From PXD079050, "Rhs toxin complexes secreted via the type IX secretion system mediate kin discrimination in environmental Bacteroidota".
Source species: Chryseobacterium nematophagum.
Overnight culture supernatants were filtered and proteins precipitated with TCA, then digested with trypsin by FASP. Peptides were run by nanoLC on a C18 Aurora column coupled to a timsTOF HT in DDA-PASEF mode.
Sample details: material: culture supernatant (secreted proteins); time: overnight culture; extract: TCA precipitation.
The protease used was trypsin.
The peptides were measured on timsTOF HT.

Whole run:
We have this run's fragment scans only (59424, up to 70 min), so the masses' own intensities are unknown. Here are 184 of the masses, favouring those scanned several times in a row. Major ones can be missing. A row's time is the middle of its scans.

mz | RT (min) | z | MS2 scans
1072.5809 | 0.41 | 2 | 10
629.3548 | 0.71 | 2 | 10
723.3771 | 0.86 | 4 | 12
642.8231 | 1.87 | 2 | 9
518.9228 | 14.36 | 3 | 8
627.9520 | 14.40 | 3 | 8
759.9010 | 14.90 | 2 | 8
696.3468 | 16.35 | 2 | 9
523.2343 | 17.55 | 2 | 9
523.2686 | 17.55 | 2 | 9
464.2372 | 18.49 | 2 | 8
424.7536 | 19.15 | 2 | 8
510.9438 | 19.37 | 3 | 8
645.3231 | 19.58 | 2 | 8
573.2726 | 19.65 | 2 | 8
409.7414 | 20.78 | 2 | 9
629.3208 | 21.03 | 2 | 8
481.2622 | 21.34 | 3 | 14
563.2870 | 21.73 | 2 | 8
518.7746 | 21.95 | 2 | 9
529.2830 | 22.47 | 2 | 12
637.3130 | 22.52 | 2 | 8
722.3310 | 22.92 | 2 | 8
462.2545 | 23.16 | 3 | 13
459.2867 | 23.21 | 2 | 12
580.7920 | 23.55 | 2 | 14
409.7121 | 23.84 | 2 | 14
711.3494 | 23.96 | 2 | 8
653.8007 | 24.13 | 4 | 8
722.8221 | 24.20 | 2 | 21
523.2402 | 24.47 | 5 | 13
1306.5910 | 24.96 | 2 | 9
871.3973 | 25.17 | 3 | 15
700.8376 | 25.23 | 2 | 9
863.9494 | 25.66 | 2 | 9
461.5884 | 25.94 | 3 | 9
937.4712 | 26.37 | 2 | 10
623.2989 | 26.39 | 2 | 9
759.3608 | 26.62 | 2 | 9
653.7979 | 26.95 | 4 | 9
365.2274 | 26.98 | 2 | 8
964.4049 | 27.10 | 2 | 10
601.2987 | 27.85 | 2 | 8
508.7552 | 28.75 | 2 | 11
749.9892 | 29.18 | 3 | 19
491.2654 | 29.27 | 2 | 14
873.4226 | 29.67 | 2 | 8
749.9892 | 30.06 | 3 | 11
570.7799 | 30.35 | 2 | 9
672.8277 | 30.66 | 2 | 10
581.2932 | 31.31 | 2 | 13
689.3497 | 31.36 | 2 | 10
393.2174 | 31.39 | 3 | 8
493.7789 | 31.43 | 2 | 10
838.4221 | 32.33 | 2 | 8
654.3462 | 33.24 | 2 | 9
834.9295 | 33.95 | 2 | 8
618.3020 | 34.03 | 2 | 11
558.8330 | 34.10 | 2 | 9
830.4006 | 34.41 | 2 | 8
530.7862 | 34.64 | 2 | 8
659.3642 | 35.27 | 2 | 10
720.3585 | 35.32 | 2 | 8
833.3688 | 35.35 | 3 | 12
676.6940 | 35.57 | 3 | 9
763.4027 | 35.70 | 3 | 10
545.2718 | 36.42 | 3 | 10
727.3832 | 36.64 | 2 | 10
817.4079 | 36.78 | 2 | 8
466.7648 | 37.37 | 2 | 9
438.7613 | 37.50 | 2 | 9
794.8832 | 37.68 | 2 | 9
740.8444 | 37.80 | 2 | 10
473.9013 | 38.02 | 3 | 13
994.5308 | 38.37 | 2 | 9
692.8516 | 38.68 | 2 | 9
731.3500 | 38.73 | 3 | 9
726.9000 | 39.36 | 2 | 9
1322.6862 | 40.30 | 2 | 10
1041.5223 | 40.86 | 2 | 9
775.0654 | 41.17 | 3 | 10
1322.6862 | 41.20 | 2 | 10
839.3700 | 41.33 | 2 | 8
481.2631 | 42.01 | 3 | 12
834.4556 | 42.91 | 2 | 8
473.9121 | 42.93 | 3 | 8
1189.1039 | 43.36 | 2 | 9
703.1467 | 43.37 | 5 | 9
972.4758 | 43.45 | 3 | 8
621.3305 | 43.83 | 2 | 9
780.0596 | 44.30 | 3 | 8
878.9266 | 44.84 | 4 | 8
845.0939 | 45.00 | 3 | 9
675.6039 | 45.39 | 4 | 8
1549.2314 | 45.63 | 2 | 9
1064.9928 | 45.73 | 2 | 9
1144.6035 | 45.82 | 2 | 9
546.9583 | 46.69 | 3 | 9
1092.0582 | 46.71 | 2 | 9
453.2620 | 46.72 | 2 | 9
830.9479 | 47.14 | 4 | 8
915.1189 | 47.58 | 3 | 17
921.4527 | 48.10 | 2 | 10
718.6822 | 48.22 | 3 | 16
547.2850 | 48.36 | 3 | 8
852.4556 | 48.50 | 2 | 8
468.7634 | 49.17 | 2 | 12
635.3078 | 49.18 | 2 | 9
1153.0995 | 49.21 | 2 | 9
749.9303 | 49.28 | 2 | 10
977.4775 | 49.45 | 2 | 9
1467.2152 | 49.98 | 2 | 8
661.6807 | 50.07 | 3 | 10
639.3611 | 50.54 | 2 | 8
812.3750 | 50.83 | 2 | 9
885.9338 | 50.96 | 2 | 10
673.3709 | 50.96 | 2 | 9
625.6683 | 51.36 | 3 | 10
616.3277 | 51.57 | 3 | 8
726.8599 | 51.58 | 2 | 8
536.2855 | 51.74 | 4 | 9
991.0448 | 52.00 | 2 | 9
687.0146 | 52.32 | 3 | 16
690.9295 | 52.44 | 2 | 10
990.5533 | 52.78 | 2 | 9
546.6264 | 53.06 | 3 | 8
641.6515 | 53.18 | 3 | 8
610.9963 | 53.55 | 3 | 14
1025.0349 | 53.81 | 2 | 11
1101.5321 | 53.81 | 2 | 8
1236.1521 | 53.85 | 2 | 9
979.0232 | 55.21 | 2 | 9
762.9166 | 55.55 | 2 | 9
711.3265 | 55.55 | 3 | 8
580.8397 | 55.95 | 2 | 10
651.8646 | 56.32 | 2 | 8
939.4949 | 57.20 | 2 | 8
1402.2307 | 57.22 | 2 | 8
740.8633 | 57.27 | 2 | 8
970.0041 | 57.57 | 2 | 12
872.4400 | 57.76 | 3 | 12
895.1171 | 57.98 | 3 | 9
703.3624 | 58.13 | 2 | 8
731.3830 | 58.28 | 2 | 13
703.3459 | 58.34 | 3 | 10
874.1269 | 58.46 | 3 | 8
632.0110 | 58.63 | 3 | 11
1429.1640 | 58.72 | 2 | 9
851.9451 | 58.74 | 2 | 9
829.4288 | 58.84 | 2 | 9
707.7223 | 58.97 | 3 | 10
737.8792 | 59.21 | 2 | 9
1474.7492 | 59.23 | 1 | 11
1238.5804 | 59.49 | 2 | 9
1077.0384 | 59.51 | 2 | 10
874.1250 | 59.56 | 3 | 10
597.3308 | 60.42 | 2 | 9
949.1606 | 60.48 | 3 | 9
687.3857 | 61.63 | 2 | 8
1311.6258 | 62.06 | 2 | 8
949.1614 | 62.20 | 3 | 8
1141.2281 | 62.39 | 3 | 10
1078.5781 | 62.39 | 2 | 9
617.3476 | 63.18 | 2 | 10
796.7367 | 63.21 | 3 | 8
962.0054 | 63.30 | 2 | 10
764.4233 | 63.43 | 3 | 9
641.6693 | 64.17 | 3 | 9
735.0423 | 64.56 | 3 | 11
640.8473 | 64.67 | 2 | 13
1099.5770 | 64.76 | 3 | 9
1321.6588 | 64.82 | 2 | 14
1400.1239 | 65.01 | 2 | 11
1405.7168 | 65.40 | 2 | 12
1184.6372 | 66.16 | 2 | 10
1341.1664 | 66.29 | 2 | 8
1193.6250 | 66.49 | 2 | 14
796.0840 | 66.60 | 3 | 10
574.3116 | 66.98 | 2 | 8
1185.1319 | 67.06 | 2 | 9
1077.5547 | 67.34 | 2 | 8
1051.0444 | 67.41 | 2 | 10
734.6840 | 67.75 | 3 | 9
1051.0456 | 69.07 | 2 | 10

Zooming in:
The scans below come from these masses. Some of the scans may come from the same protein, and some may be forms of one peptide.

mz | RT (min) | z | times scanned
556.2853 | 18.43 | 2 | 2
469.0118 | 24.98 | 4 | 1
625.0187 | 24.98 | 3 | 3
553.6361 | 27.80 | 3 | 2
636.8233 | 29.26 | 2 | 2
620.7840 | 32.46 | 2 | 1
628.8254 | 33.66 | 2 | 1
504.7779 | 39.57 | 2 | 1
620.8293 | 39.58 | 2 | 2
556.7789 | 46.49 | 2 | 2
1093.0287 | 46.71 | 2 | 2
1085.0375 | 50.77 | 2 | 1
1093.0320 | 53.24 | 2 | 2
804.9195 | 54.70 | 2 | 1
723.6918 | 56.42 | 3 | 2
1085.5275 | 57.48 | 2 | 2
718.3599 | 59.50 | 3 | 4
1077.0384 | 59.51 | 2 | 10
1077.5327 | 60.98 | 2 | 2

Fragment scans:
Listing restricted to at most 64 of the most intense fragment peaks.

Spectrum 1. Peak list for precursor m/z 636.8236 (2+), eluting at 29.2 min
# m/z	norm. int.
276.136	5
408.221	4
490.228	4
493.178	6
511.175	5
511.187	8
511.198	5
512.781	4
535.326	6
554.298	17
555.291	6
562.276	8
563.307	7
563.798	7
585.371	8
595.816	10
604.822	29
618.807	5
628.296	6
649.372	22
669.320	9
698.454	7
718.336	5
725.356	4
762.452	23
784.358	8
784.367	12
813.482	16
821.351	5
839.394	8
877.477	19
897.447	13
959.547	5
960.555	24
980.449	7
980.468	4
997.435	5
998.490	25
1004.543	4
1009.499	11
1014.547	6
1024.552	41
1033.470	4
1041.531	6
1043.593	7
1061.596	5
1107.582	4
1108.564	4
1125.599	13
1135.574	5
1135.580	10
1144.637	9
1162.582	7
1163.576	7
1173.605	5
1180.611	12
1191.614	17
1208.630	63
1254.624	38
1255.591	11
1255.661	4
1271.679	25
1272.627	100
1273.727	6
What it could be:
  M(ox)TFDINM(ox)IKK: 0.99
From: Aconitate hydratase A (D1632_00970, A0A3M7LEP3)
What each peak is: 1272.63 [parent]; 1024.55 [y8]; 604.82 [parent-CH4SO^2+]; 960.56 [y8-CH4SO]; 762.45 [y6]; 649.37 [y5]; 877.48 [y7]; 554.30 [y9-H2O^2+]; 813.48 [y7-CH4SO]; 1125.60 [y9]; 585.37 [y5-CH4SO]; 511.19 [b4]; 563.31 [y9^2+]; 698.45 [y6-CH4SO]; 535.33 [y4]; 493.18 [b4-H2O]; 1061.60 [y9-CH4SO]; 821.35 [b7-CH4SO]; 512.78 [y8^2+]; 490.23 [internal FDIN]; 1107.58 [y9-H2O]; 1108.56 [y9-NH3]
Further peaks fit a co-eluting peptide: M(ox)KTINDFNFK (2+, m/z 637.32): 276.14 [b2]; 555.29 [y4]; 784.37 [y6]; 897.45 [y7]; 980.45 [b8]; 998.49 [y8]

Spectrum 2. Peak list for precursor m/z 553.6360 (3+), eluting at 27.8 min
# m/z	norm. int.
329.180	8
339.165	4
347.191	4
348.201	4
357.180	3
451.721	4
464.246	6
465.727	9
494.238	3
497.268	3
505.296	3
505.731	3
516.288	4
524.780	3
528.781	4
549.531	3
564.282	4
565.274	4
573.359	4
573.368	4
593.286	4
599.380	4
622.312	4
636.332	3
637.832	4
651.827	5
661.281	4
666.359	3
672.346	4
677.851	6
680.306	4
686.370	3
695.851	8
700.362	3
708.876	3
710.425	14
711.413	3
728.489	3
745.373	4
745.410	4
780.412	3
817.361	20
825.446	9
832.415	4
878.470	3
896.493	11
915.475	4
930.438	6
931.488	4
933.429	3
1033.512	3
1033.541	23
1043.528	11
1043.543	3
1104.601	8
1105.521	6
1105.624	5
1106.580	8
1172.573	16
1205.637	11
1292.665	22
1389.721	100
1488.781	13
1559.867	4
What it could be:
  VAVPSTAHADHLIQ(deam)AK: 0.95
From: Aconitate hydratase A (D1632_00970, A0A3M7LEP3)
What each peak is: 1389.72 [y13]; 1033.54 [y9]; 1292.67 [y12]; 710.43 [y6]; 1488.78 [y14]; 1205.64 [y11]; 896.49 [y8]; 825.45 [y7]; 1104.60 [y10]; 745.41 [b8-H2O]; 347.19 [y3]; 565.27 [internal PSTAHA]; 573.36 [y5]; 637.83 [y12-H2O^2+]; 878.47 [y8-H2O]; 780.41 [y15^2+]; 494.24 [internal PSTAH]; 357.18 [internal PSTA]

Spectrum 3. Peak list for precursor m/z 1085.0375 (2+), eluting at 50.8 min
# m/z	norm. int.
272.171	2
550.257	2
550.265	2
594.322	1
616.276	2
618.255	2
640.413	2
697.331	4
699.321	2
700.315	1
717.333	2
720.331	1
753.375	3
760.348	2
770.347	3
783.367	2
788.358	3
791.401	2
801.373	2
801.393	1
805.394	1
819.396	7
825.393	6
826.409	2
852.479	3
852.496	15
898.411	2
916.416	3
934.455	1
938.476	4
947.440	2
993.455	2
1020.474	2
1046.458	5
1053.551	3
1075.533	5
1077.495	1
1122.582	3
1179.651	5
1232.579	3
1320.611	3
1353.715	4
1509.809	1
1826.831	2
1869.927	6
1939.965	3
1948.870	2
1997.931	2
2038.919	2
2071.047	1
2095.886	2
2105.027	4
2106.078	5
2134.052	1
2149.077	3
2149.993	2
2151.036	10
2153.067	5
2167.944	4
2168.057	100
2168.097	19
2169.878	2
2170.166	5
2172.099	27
What it could be:
  VAMQDATAQMALLQFM(ox)QAGK: 0.90
From: Aconitate hydratase A (D1632_00970, A0A3M7LEP3)
What each peak is: 825.39 [y7]; 938.48 [y8]; 697.33 [y6]; 770.35 [b8-H2O]; 788.36 [b8]; 916.42 [b9]; 616.28 [b6]; 898.41 [b9-H2O]; 699.32 [b7-H2O]; 550.27 [y5]; 934.46 [y17^2+]

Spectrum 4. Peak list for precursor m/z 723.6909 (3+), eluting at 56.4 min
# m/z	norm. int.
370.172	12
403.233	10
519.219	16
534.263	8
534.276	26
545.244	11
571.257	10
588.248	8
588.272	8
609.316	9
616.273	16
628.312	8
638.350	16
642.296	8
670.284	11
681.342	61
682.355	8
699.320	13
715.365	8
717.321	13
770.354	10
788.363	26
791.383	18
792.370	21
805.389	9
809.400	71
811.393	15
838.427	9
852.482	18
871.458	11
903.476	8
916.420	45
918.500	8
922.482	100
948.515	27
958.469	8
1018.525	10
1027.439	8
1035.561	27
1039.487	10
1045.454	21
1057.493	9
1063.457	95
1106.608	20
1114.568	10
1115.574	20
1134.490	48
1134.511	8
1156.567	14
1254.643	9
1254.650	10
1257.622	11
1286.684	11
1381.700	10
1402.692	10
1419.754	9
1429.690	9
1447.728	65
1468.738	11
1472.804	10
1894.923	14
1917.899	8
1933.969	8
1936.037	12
Same neutral mass as scan 3, in a different charge state, but 6 min later. A modification may sit on another residue here, which would move the fragments between the two sites. Recurring here: scan 3's b6, b8 and b9.
What it could be:
  VAMQDATAQM(ox)ALLQFMQAGK: 0.99
From: Aconitate hydratase A (D1632_00970, A0A3M7LEP3)
What each peak is: 922.48 [y8]; 1063.46 [b10]; 809.40 [y7]; 681.34 [y6]; 1134.49 [b11]; 916.42 [b9]; 1035.56 [y9]; 534.28 [y5]; 788.36 [b8]; 1045.45 [b10-H2O]; 792.37 [y7-NH3]; 1106.61 [y10]; 616.27 [b6]; 1894.92 [b17]; 717.32 [b7]; 699.32 [b7-H2O]; 545.24 [b5]; 403.23 [y4]; 770.35 [b8-H2O]; 1018.53 [y9-NH3]; 1381.70 [y12]

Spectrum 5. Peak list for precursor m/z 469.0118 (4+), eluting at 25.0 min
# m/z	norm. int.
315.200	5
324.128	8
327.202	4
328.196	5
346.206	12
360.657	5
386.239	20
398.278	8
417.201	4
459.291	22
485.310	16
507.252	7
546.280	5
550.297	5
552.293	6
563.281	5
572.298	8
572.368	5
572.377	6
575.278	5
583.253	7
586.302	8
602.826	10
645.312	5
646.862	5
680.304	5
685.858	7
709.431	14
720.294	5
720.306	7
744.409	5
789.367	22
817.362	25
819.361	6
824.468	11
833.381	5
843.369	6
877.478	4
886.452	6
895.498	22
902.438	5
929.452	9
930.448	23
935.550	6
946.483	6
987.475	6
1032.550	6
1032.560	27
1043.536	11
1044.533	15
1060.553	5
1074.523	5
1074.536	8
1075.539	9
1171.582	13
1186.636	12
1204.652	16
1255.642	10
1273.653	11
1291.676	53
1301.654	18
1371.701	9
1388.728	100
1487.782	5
What it could be:
  SKVAVPSTAHADHLIQAK: 0.99
From: Aconitate hydratase A (D1632_00970, A0A3M7LEP3)
What each peak is: 1388.73 [y13]; 1291.68 [y12]; 1032.56 [y9]; 895.50 [y8]; 459.29 [y4]; 386.24 [b4]; 1301.65 [b13]; 485.31 [b5]; 1204.65 [y11]; 709.43 [y6]; 1186.64 [y11-H2O]; 346.21 [y3]; 824.47 [y7]; 1273.65 [y12-H2O]; 602.83 [y11^2+]; 1371.70 [y13-NH3]; 324.13 [internal HAD]; 398.28 [internal KVAV]; 685.86 [y13-H2O^2+]; 1032.55 [b11-NH3]; 552.29 [y10^2+]; 572.38 [y5]; 315.20 [b3]; 1487.78 [y14]; 328.20 [y3-H2O]; 744.41 [y14^2+]; 877.48 [y8-H2O]

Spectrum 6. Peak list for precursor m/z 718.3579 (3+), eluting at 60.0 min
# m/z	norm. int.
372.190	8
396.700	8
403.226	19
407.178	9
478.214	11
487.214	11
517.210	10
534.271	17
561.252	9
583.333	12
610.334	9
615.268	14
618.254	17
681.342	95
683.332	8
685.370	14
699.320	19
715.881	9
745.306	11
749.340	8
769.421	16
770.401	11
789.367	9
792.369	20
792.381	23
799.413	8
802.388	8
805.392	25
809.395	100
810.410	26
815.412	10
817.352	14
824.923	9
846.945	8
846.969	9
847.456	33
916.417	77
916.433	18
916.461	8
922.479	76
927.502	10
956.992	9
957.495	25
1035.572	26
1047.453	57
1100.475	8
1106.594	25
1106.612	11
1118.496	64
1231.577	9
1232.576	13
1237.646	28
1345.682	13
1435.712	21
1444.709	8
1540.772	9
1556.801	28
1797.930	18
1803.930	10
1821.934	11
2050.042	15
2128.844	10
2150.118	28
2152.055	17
Relative to scan 4, the neutral mass is about 16.00 Da lighter. Recurring here: scan 4's b9, y4, y5, y6, y7, y8, y9 and y10. Shifted by that mass: scan 4's b10 to 1047.45, b11 to 1118.50.
What it could be:
  VAMQDATAQMALLQFMQAGK: 0.90
From: Aconitate hydratase A (D1632_00970, A0A3M7LEP3)
What each peak is: 809.40 [y7]; 681.34 [y6]; 916.42 [b9]; 922.48 [y8]; 1118.50 [b11]; 1047.45 [b10]; 1237.65 [y11]; 1035.57 [y9]; 1106.59 [y10]; 792.37 [y7-NH3]; 403.23 [y4]; 699.32 [b7-H2O]; 534.27 [y5]; 1232.58 [b12 isotope]; 478.21 [internal FMQA]; 1231.58 [b12]; 1100.48 [b11-H2O]

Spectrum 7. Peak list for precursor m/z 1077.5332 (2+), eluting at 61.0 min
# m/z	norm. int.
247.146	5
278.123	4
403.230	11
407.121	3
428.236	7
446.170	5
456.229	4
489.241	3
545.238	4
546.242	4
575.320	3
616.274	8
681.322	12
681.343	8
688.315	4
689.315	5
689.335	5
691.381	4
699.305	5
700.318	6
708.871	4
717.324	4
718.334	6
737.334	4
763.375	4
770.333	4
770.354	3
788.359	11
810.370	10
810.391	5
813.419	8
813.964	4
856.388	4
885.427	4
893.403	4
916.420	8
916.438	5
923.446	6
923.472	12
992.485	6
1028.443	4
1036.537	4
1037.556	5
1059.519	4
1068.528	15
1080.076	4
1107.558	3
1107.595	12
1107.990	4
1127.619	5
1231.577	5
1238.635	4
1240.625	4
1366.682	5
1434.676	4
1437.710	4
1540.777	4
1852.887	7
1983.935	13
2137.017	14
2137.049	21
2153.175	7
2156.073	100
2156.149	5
Compared with scan 6, this peptide measures about 1.00 Da heavier. Recurring here: that scan's b9, b12, y4 and y6. Shifted by that mass: scan 6's y7 to 810.39, y8 to 923.47, y10 to 1107.60, y11 to 1238.64.
What it could be:
  VAMQDATAQMALLQ(deam)FMQAGK: 0.99
From: Aconitate hydratase A (D1632_00970, A0A3M7LEP3)
What each peak is: 1068.53 [parent-H2O^2+]; 1983.94 [y18]; 1107.60 [y10]; 923.47 [y8]; 788.36 [b8]; 403.23 [y4]; 916.42 [b9]; 681.34 [y6]; 616.27 [b6]; 1852.89 [y17]; 992.49 [y18^2+]; 810.39 [y7]; 1366.68 [y12]; 446.17 [internal AMQD]; 1231.58 [b12]; 699.31 [b7-H2O]; 1437.71 [y13]; 1036.54 [y9]; 1238.64 [y11]; 545.24 [b5]; 717.32 [b7]; 770.35 [b8-H2O]

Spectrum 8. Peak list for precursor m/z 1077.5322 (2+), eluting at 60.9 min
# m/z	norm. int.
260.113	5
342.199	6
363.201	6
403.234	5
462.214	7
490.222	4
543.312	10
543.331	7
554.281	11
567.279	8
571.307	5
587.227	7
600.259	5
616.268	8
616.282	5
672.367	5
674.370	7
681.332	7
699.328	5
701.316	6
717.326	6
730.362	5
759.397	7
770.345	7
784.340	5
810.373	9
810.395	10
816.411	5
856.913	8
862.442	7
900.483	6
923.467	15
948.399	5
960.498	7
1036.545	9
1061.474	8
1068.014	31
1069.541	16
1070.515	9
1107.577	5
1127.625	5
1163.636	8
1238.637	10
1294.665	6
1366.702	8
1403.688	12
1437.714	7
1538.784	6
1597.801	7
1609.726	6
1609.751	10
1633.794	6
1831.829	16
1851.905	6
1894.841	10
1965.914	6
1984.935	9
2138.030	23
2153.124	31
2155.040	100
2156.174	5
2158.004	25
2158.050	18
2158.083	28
The same precursor as scan 7 and at about the same time. Recurring here: that scan's y6, y7, y8, y9, y10, y11, y12 and y13.
What it could be:
  VAMQDATAQMALLQ(deam)FMQAGK: 0.98
From: Aconitate hydratase A (D1632_00970, A0A3M7LEP3)
What each peak is: 923.47 [y8]; 1238.64 [y11]; 1036.55 [y9]; 810.37 [y7]; 1366.70 [y12]; 681.33 [y6]; 770.35 [b8-H2O]; 1437.71 [y13]; 717.33 [b7]; 1965.91 [y18-H2O]; 1538.78 [y14]; 616.28 [b6]; 1107.58 [y10]; 403.23 [y4]

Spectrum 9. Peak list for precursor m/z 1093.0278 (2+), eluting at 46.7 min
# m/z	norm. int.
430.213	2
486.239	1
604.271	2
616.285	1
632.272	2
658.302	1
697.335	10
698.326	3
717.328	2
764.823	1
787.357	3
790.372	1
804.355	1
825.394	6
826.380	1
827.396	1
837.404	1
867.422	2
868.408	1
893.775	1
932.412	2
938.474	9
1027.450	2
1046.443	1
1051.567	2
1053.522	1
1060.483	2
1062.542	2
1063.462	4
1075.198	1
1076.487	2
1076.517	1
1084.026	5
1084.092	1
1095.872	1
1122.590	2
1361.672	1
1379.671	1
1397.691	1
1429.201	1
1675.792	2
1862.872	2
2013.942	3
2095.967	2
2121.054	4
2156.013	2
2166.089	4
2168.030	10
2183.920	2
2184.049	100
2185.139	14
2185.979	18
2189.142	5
Against scan 3, the neutral mass is about 15.98 Da heavier. The peaks in common include that scan's b6, y6, y7 and y8.
What it could be:
  VAMQDATAQM(ox)ALLQFM(ox)QAGK: 0.85
  none of these: 0.15
From: Aconitate hydratase A (D1632_00970, A0A3M7LEP3)
What each peak is: 697.34 [y6]; 938.47 [y8]; 825.39 [y7]; 1084.03 [parent-H2O^2+]; 1063.46 [b10]; 1122.59 [y10]; 430.21 [b4]; 717.33 [b7]; 1051.57 [y9]; 1397.69 [y12]; 616.29 [b6]; 1046.44 [b10-NH3]

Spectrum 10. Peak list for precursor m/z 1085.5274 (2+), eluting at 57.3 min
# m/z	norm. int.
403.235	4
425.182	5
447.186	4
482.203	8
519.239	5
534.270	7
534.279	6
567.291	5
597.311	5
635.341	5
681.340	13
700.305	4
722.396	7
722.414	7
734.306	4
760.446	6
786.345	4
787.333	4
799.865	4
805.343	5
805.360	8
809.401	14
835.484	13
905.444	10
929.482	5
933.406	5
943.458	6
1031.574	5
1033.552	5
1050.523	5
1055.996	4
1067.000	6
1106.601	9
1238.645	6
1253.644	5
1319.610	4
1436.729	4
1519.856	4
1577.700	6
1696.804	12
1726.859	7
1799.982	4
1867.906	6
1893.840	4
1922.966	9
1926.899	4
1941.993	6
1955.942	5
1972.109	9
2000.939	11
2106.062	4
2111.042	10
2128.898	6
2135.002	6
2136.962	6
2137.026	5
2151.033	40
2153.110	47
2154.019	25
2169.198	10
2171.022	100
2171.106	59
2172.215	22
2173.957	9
Relative to scan 4, the neutral mass is about 0.99 Da heavier. Shared peaks include that scan's y4, y5, y6, y7 and y10.
What it could be:
  VAM(ox)Q(deam)DATAQMALLQFMQAGK: 0.85
  none of these: 0.15
From: Aconitate hydratase A (D1632_00970, A0A3M7LEP3)
What each peak is: 809.40 [y7]; 681.34 [y6]; 905.44 [y8-NH3]; 1106.60 [y10]; 534.27 [y5]; 805.34 [b8]; 933.41 [b9]; 734.31 [b7]; 787.33 [b8-H2O]; 447.19 [b4]; 403.24 [y4]; 1436.73 [y13]

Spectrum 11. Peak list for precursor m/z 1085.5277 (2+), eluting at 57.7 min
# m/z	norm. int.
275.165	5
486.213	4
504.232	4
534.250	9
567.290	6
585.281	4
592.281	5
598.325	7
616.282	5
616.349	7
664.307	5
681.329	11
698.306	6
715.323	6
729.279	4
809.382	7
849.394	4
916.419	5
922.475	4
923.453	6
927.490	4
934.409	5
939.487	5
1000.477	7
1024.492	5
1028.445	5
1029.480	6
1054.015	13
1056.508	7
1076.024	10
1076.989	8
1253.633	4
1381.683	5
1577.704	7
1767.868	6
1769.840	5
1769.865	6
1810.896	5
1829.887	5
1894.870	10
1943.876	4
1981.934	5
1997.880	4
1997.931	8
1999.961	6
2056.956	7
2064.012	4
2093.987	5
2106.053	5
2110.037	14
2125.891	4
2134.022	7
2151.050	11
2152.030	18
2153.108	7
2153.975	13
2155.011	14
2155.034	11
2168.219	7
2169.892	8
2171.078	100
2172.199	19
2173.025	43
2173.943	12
What it could be: no reliable match

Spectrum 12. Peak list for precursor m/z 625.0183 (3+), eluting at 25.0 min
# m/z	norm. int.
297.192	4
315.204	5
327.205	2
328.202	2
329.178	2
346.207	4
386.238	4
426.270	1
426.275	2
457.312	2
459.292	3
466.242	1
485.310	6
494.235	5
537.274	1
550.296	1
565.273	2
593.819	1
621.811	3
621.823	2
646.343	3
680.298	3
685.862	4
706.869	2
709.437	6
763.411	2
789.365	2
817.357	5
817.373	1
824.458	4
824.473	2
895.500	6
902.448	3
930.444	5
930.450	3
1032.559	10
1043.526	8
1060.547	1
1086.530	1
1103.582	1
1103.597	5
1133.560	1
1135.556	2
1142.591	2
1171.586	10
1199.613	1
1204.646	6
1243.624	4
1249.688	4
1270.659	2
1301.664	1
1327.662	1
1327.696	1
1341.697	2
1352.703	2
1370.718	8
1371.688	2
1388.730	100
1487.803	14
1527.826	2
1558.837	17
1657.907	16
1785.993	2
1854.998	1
Same neutral mass as scan 5, in a different charge state and at about the same time. Shared peaks include scan 5's y4, y6, y7, y8, y9, y11, y13 and y14.
What it could be:
  SKVAVPSTAHADHLIQAK: 0.99
From: Aconitate hydratase A (D1632_00970, A0A3M7LEP3)
What each peak is: 1388.73 [y13]; 1558.84 [y15]; 1657.91 [y16]; 1487.80 [y14]; 1032.56 [y9]; 1370.72 [y13-H2O]; 485.31 [b5]; 895.50 [y8]; 709.44 [y6]; 1204.65 [y11]; 494.24 [internal PSTAH]; 1103.60 [y10]; 315.20 [b3]; 824.46 [y7]; 346.21 [y3]; 297.19 [b3-H2O]; 685.86 [y13-H2O^2+]; 386.24 [b4]; 459.29 [y4]; 646.34 [y12^2+]; 457.31 [a5]; 329.18 [y3-NH3]; 1785.99 [y17]; 1527.83 [b15]; 565.27 [internal PSTAHA]; 1301.66 [b13]; 426.27 [internal LIQA]; 593.82 [y11-H2O^2+]

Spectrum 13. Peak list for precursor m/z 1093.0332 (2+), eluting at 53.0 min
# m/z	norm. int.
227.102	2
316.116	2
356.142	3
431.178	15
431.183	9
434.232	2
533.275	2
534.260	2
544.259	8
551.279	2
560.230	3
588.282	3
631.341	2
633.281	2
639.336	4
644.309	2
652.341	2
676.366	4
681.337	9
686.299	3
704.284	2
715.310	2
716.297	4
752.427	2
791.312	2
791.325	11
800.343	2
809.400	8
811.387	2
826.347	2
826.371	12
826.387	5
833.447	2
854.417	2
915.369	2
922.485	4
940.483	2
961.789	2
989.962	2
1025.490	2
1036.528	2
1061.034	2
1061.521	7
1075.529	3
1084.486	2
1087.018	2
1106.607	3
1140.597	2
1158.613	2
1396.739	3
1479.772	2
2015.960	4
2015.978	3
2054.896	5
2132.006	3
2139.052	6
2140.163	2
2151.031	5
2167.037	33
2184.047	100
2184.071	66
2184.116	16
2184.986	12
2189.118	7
Compared with scan 4, the neutral mass is about 16.00 Da heavier. Shared peaks include that scan's y6, y7, y8 and y10.
What it could be:
  VAM(ox)QDATAQM(ox)ALLQFMQAGK: 0.90
From: Aconitate hydratase A (D1632_00970, A0A3M7LEP3)
What each peak is: 681.34 [y6]; 809.40 [y7]; 716.30 [b7-NH3]; 922.49 [y8]; 1106.61 [y10]; 715.31 [b7-H2O]; 1061.03 [parent-CH4SO^2+]

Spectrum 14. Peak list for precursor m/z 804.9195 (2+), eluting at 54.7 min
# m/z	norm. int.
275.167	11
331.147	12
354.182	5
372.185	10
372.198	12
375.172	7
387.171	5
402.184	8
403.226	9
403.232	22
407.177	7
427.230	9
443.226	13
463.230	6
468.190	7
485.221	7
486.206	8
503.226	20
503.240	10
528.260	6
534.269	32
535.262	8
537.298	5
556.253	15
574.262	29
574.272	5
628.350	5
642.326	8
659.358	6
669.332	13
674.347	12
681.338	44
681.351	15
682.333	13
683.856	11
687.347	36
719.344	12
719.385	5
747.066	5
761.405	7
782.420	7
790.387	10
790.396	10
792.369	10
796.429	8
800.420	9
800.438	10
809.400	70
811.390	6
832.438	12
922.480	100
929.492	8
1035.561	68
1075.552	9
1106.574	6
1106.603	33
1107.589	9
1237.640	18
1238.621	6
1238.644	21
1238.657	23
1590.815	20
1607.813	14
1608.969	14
Against scan 6, this peptide measures about 544.23 Da lighter. Recurring here: scan 6's y4, y5, y6, y7, y8, y9, y10 and y11. Shifted by that mass: scan 6's b9 to 372.19 (b4 here), b10 to 503.23 (b5 here), b11 to 574.26 (b6 here), b12 to 687.35 (b7 here).
What it could be:
  ATAQMALLQFMQAGK: 0.99
From: Aconitate hydratase A (D1632_00970, A0A3M7LEP3)
What each peak is: 922.48 [y8]; 809.40 [y7]; 1035.56 [y9]; 681.34 [y6]; 687.35 [b7]; 1106.60 [y10]; 534.27 [y5]; 574.26 [b6]; 403.23 [y4]; 1238.64 [y11 isotope]; 503.23 [b5]; 1237.64 [y11]; 556.25 [b6-H2O]; 669.33 [b7-H2O]; 275.17 [y3]; 372.19 [b4]; 800.44 [b8]; 792.37 [y7-NH3]; 1075.55 [b10]; 486.21 [b5-NH3]; 485.22 [b5-H2O]; 782.42 [b8-H2O]; 354.18 [b4-H2O]

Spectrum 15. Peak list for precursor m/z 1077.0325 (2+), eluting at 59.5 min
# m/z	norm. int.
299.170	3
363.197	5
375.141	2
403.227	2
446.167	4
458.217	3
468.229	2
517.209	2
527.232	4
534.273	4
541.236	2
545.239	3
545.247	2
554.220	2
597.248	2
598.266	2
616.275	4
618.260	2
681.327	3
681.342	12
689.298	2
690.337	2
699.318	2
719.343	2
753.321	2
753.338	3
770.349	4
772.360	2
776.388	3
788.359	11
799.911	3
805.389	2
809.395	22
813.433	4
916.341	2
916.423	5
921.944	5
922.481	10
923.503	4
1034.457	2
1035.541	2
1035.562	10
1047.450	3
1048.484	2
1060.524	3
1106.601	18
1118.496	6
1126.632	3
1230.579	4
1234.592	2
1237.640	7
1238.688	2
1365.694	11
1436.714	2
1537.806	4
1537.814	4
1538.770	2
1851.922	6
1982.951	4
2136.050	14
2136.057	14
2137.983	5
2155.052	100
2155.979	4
Same neutral mass as scan 6, in a different charge state. Recurring here: that scan's y4, y5, y6, y7, y8, y9, y10 and y11.
What it could be:
  VAMQDATAQMALLQFMQAGK: 0.99
From: Aconitate hydratase A (D1632_00970, A0A3M7LEP3)
What each peak is: 809.40 [y7]; 1106.60 [y10]; 681.34 [y6]; 1365.69 [y12]; 788.36 [b8]; 922.48 [y8]; 1035.56 [y9]; 1237.64 [y11]; 1851.92 [y17]; 1118.50 [b11]; 916.42 [b9]; 770.35 [b8-H2O]; 1982.95 [y18]; 446.17 [internal AMQD]; 616.28 [b6]; 534.27 [y5]; 527.23 [b5-H2O]; 1537.81 [y14]; 1047.45 [b10]; 545.24 [b5]; 598.27 [b6-H2O]; 699.32 [b7-H2O]; 403.23 [y4]

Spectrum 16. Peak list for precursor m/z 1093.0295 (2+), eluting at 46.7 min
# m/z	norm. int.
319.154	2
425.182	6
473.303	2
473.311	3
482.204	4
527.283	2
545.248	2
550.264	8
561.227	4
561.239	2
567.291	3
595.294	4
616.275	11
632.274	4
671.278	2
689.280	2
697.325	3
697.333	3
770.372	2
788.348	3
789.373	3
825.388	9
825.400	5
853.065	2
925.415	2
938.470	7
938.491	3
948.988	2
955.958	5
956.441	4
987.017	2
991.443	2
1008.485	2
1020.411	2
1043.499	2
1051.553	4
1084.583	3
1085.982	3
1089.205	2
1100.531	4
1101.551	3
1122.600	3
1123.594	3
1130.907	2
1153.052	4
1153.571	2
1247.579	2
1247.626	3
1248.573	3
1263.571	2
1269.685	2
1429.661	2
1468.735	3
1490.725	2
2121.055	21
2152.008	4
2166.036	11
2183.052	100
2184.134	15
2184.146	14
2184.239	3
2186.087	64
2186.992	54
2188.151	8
Same precursor as scan 9 and at about the same time. The peaks in common include scan 9's b6, y6, y7, y8, y9 and y10.
What it could be:
  VAMQDATAQM(ox)ALLQFM(ox)QAGK: 0.90
From: Aconitate hydratase A (D1632_00970, A0A3M7LEP3)
What each peak is: 616.28 [b6]; 825.39 [y7]; 550.26 [y5]; 938.47 [y8]; 1051.55 [y9]; 1123.59 [y10 isotope]; 697.33 [y6]; 1122.60 [y10]; 1248.57 [b12 isotope]; 1468.74 [y13]; 788.35 [b8]; 545.25 [b5]; 1247.58 [b12]; 1043.50 [y19^2+]

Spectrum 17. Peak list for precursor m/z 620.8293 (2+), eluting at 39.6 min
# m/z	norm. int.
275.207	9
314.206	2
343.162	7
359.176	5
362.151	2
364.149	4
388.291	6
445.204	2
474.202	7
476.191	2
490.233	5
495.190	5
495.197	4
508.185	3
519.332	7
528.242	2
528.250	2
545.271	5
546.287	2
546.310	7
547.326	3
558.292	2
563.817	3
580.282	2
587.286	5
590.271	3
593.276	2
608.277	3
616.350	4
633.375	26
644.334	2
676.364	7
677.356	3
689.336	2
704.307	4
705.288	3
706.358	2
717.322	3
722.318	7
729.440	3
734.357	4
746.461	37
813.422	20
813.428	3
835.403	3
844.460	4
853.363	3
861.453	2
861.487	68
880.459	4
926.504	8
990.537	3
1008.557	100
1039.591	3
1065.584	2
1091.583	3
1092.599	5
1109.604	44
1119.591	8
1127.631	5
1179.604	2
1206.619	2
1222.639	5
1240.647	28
What it could be:
  MTFDINMIKK: 0.99
From: Aconitate hydratase A (D1632_00970, A0A3M7LEP3)
What each peak is: 1008.56 [y8]; 861.49 [y7]; 1109.60 [y9]; 746.46 [y6]; 1240.65 [parent]; 633.38 [y5]; 275.21 [y2]; 722.32 [b6]; 474.20 [internal DINM]; 519.33 [y4]; 343.16 [internal DIN]; 388.29 [y3]; 490.23 [internal FDIN]; 495.19 [b4]; 359.18 [internal INM]; 364.15 [internal TFD]; 844.46 [y7-NH3]; 704.31 [b6-H2O]; 616.35 [y5-NH3]; 990.54 [y8-H2O]; 1091.58 [y9-H2O]; 853.36 [b7]; 729.44 [y6-NH3]; 608.28 [b5]; 705.29 [b6-NH3]; 362.15 [b3-H2O]; 580.28 [a5]

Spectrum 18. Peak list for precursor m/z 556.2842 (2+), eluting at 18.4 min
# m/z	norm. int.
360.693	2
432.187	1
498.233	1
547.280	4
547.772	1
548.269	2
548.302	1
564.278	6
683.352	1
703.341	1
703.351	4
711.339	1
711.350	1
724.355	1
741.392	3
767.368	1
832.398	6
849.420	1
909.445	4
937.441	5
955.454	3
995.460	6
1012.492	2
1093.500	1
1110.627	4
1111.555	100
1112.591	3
What it could be:
  VYERYPER: 0.99
From: Aconitate hydratase A (D1632_00970, A0A3M7LEP3)
What each peak is: 1111.56 [parent]; 832.40 [y6-NH3]; 564.28 [y4]; 995.46 [y7-NH3]; 937.44 [b7]; 909.45 [a7]; 703.35 [y5-NH3]; 547.28 [parent-H2O^2+]; 1012.49 [y7]; 360.69 [y5^2+]; 548.27 [parent-NH3^2+ isotope]; 683.35 [a5]; 711.35 [b5]; 547.77 [parent-NH3^2+]; 498.23 [y7-NH3^2+]; 849.42 [y6]

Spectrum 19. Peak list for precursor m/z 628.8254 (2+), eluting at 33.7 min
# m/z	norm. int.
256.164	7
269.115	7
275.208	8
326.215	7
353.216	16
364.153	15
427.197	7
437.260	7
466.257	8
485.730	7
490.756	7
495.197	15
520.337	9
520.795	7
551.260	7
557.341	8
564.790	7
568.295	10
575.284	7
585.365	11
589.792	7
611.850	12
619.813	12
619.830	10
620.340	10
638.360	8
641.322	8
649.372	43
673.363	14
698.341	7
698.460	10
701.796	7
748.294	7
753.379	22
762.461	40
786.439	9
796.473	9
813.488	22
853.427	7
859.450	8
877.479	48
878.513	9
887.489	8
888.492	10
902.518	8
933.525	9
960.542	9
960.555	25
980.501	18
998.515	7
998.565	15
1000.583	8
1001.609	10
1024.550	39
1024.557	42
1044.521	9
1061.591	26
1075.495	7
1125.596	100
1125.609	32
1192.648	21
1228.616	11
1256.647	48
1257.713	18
Compared with scan 1, this peptide measures about 16.00 Da lighter. Recurring here: scan 1's y5, y6, y7, y8 and y9. Moved by the same mass: scan 1's b4 to 495.20.
What it could be:
  MTFDINM(ox)IKK: 0.99
From: Aconitate hydratase A (D1632_00970, A0A3M7LEP3)
What each peak is: 1125.60 [y9]; 1256.65 [parent]; 877.48 [y7]; 649.37 [y5]; 762.46 [y6]; 1024.55 [y8]; 960.56 [y8-CH4SO]; 813.49 [y7-CH4SO]; 495.20 [b4]; 364.15 [internal TFD]; 619.81 [parent-H2O^2+]; 698.46 [y6-CH4SO]; 275.21 [y2]

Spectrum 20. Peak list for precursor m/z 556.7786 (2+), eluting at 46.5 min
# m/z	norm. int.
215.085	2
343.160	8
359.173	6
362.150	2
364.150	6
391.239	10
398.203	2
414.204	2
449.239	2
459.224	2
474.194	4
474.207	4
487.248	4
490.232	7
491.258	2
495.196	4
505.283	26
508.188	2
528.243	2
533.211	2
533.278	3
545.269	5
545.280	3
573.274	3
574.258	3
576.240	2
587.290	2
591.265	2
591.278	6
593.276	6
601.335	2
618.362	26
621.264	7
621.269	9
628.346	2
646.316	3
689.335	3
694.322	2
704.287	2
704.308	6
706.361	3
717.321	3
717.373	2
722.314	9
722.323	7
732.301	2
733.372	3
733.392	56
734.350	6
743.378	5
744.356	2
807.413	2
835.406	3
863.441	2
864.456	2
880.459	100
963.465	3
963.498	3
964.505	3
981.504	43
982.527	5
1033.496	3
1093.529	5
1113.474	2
Relative to scan 17, the neutral mass is about 128.10 Da lighter. Recurring here: that scan's b4 and b6. Moved by the same mass: that scan's y4 to 391.24 (y3 here), y5 to 505.28 (y4 here), y6 to 618.36 (y5 here), y7 to 733.39 (y6 here), y8 to 880.46 (y7 here).
What it could be:
  MTFDINMIK: 0.99
From: Aconitate hydratase A (D1632_00970, A0A3M7LEP3)
What each peak is: 880.46 [y7]; 733.39 [y6]; 981.50 [y8]; 618.36 [y5]; 505.28 [y4]; 391.24 [y3]; 722.31 [b6]; 343.16 [internal DIN]; 490.23 [internal FDIN]; 704.31 [b6-H2O]; 364.15 [internal TFD]; 359.17 [internal INM]; 495.20 [b4]; 964.51 [y8-H2O isotope]; 963.50 [y8-H2O]; 601.34 [y5-NH3]; 694.32 [a6]; 215.09 [b2-H2O]; 863.44 [y7-NH3]; 362.15 [b3-H2O]; 491.26 [y8^2+]

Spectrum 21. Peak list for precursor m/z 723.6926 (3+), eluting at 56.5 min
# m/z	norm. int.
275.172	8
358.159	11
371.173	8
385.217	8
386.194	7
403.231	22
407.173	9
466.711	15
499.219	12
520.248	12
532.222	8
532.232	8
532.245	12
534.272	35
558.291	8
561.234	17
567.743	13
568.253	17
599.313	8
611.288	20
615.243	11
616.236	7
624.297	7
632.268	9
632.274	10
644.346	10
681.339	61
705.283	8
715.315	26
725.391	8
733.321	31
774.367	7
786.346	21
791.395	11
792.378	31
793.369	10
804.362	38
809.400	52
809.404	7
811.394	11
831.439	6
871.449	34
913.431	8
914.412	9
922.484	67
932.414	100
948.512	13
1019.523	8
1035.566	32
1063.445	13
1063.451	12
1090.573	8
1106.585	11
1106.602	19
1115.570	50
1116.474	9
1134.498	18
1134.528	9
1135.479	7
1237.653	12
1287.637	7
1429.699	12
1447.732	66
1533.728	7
Same precursor as scan 4 and at about the same time. A modification may sit on another residue here, which would move the fragments between the two sites. Recurring here: that scan's b11, y4, y5, y6, y7, y8, y9 and y10.
What it could be:
  VAM(ox)QDATAQMALLQFMQAGK: 0.99
From: Aconitate hydratase A (D1632_00970, A0A3M7LEP3)
What each peak is: 932.41 [b9]; 922.48 [y8]; 681.34 [y6]; 809.40 [y7]; 804.36 [b8]; 534.27 [y5]; 1035.57 [y9]; 733.32 [b7]; 792.38 [y7-NH3]; 715.32 [b7-H2O]; 403.23 [y4]; 786.35 [b8-H2O]; 1106.60 [y10]; 1134.50 [b11]; 561.23 [b5]; 1063.45 [b10]; 1237.65 [y11]; 615.24 [b6-NH3]; 407.17 [internal QFM]; 914.41 [b9-H2O]; 632.27 [b6]; 1116.47 [b11-H2O]; 275.17 [y3]; 385.22 [y4-H2O]

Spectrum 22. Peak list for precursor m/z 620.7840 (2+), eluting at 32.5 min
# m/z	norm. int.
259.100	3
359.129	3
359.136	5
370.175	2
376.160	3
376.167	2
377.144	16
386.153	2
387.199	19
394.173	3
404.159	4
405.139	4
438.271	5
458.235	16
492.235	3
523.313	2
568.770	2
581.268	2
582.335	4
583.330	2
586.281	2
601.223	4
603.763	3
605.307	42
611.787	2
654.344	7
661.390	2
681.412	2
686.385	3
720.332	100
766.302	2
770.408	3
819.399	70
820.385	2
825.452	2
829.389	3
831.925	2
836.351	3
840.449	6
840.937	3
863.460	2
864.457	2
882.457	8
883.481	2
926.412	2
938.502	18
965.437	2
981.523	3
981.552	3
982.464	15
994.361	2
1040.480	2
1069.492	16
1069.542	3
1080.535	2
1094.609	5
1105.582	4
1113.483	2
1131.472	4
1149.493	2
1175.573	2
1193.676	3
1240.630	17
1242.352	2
What it could be:
  GNSYVDFAPDR: 0.99
From: Aconitate hydratase A (D1632_00970, A0A3M7LEP3)
What each peak is: 720.33 [y6]; 819.40 [y7]; 605.31 [y5]; 387.20 [y3]; 1069.49 [y9]; 458.24 [y4]; 982.46 [y8]; 404.16 [b4-H2O]; 405.14 [b4-NH3]; 836.35 [b8-H2O]; 259.10 [b3]; 370.18 [y3-NH3]; 766.30 [b7-NH3]; 965.44 [y8-NH3]

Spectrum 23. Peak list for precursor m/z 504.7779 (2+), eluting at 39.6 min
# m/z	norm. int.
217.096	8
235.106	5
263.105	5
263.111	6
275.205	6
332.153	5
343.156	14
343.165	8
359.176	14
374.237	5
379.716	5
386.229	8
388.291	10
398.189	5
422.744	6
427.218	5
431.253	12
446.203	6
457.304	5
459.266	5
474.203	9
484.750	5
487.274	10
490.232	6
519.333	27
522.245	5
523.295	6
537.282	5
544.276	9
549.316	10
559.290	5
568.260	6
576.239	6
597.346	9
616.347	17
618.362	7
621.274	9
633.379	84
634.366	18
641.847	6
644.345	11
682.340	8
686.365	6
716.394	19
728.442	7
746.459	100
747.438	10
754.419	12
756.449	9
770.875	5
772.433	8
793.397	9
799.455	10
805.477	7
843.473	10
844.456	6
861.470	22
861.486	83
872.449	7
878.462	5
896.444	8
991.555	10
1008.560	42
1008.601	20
Against scan 17, this peptide measures about 232.10 Da lighter. Recurring here: that scan's y2, y3, y4, y5, y6 and y7. Moved by the same mass: scan 17's b7 to 621.27 (b5 here).
What it could be:
  FDINMIKK: 0.99
From: Aconitate hydratase A (D1632_00970, A0A3M7LEP3)
What each peak is: 746.46 [y6]; 633.38 [y5]; 861.49 [y7]; 1008.56 [parent]; 519.33 [y4]; 616.35 [y5-NH3]; 359.18 [internal INM]; 431.25 [y7^2+]; 388.29 [y3]; 487.27 [internal NMIK]; 843.47 [y7-H2O]; 474.20 [internal DINM]; 621.27 [b5]; 343.17 [internal DIN]; 844.46 [y7-NH3]; 490.23 [b4]; 275.21 [y2]; 263.11 [b2]; 235.11 [a2]

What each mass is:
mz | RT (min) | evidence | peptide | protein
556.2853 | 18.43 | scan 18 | VYERYPER | Aconitate hydratase A (A0A3M7LEP3)
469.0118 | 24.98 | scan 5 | SKVAVPSTAHADHLIQAK | Aconitate hydratase A (A0A3M7LEP3)
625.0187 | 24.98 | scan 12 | SKVAVPSTAHADHLIQAK | Aconitate hydratase A (A0A3M7LEP3)
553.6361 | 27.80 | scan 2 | VAVPSTAHADHLIQ(deam)AK | Aconitate hydratase A (A0A3M7LEP3)
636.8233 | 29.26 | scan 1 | M(ox)TFDINM(ox)IKK | Aconitate hydratase A (A0A3M7LEP3)
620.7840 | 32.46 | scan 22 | GNSYVDFAPDR | Aconitate hydratase A (A0A3M7LEP3)
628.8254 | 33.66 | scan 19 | MTFDINM(ox)IKK | Aconitate hydratase A (A0A3M7LEP3)
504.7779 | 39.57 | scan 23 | FDINMIKK | Aconitate hydratase A (A0A3M7LEP3)
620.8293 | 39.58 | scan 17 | MTFDINMIKK | Aconitate hydratase A (A0A3M7LEP3)
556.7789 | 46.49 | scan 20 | MTFDINMIK | Aconitate hydratase A (A0A3M7LEP3)
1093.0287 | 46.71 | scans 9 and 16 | VAMQDATAQM(ox)ALLQFM(ox)QAGK | Aconitate hydratase A (A0A3M7LEP3)
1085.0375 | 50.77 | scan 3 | VAMQDATAQMALLQFM(ox)QAGK | Aconitate hydratase A (A0A3M7LEP3)
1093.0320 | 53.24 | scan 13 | VAM(ox)QDATAQM(ox)ALLQFMQAGK | Aconitate hydratase A (A0A3M7LEP3)
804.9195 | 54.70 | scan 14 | ATAQMALLQFMQAGK | Aconitate hydratase A (A0A3M7LEP3)
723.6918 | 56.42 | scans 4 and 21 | VAMQDATAQM(ox)ALLQFMQAGK | Aconitate hydratase A (A0A3M7LEP3)
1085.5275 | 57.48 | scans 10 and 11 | VAM(ox)Q(deam)DATAQMALLQFMQAGK | Aconitate hydratase A (A0A3M7LEP3)
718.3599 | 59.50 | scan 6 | VAMQDATAQMALLQFMQAGK | Aconitate hydratase A (A0A3M7LEP3)
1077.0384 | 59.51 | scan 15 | VAMQDATAQMALLQFMQAGK | Aconitate hydratase A (A0A3M7LEP3)
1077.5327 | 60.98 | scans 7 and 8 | VAMQDATAQMALLQ(deam)FMQAGK | Aconitate hydratase A (A0A3M7LEP3)

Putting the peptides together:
- Scans 1, 2, 3, 4, 5, 6, 7, 8, 9, 10, 12, 13, 14, 15, 16, 17, 18, 19, 20, 21, 22 and 23: 9 peptides of Aconitate hydratase A (D1632_00970, A0A3M7LEP3). These scans cover residues 1-18 and 53-101 of its 756 residues.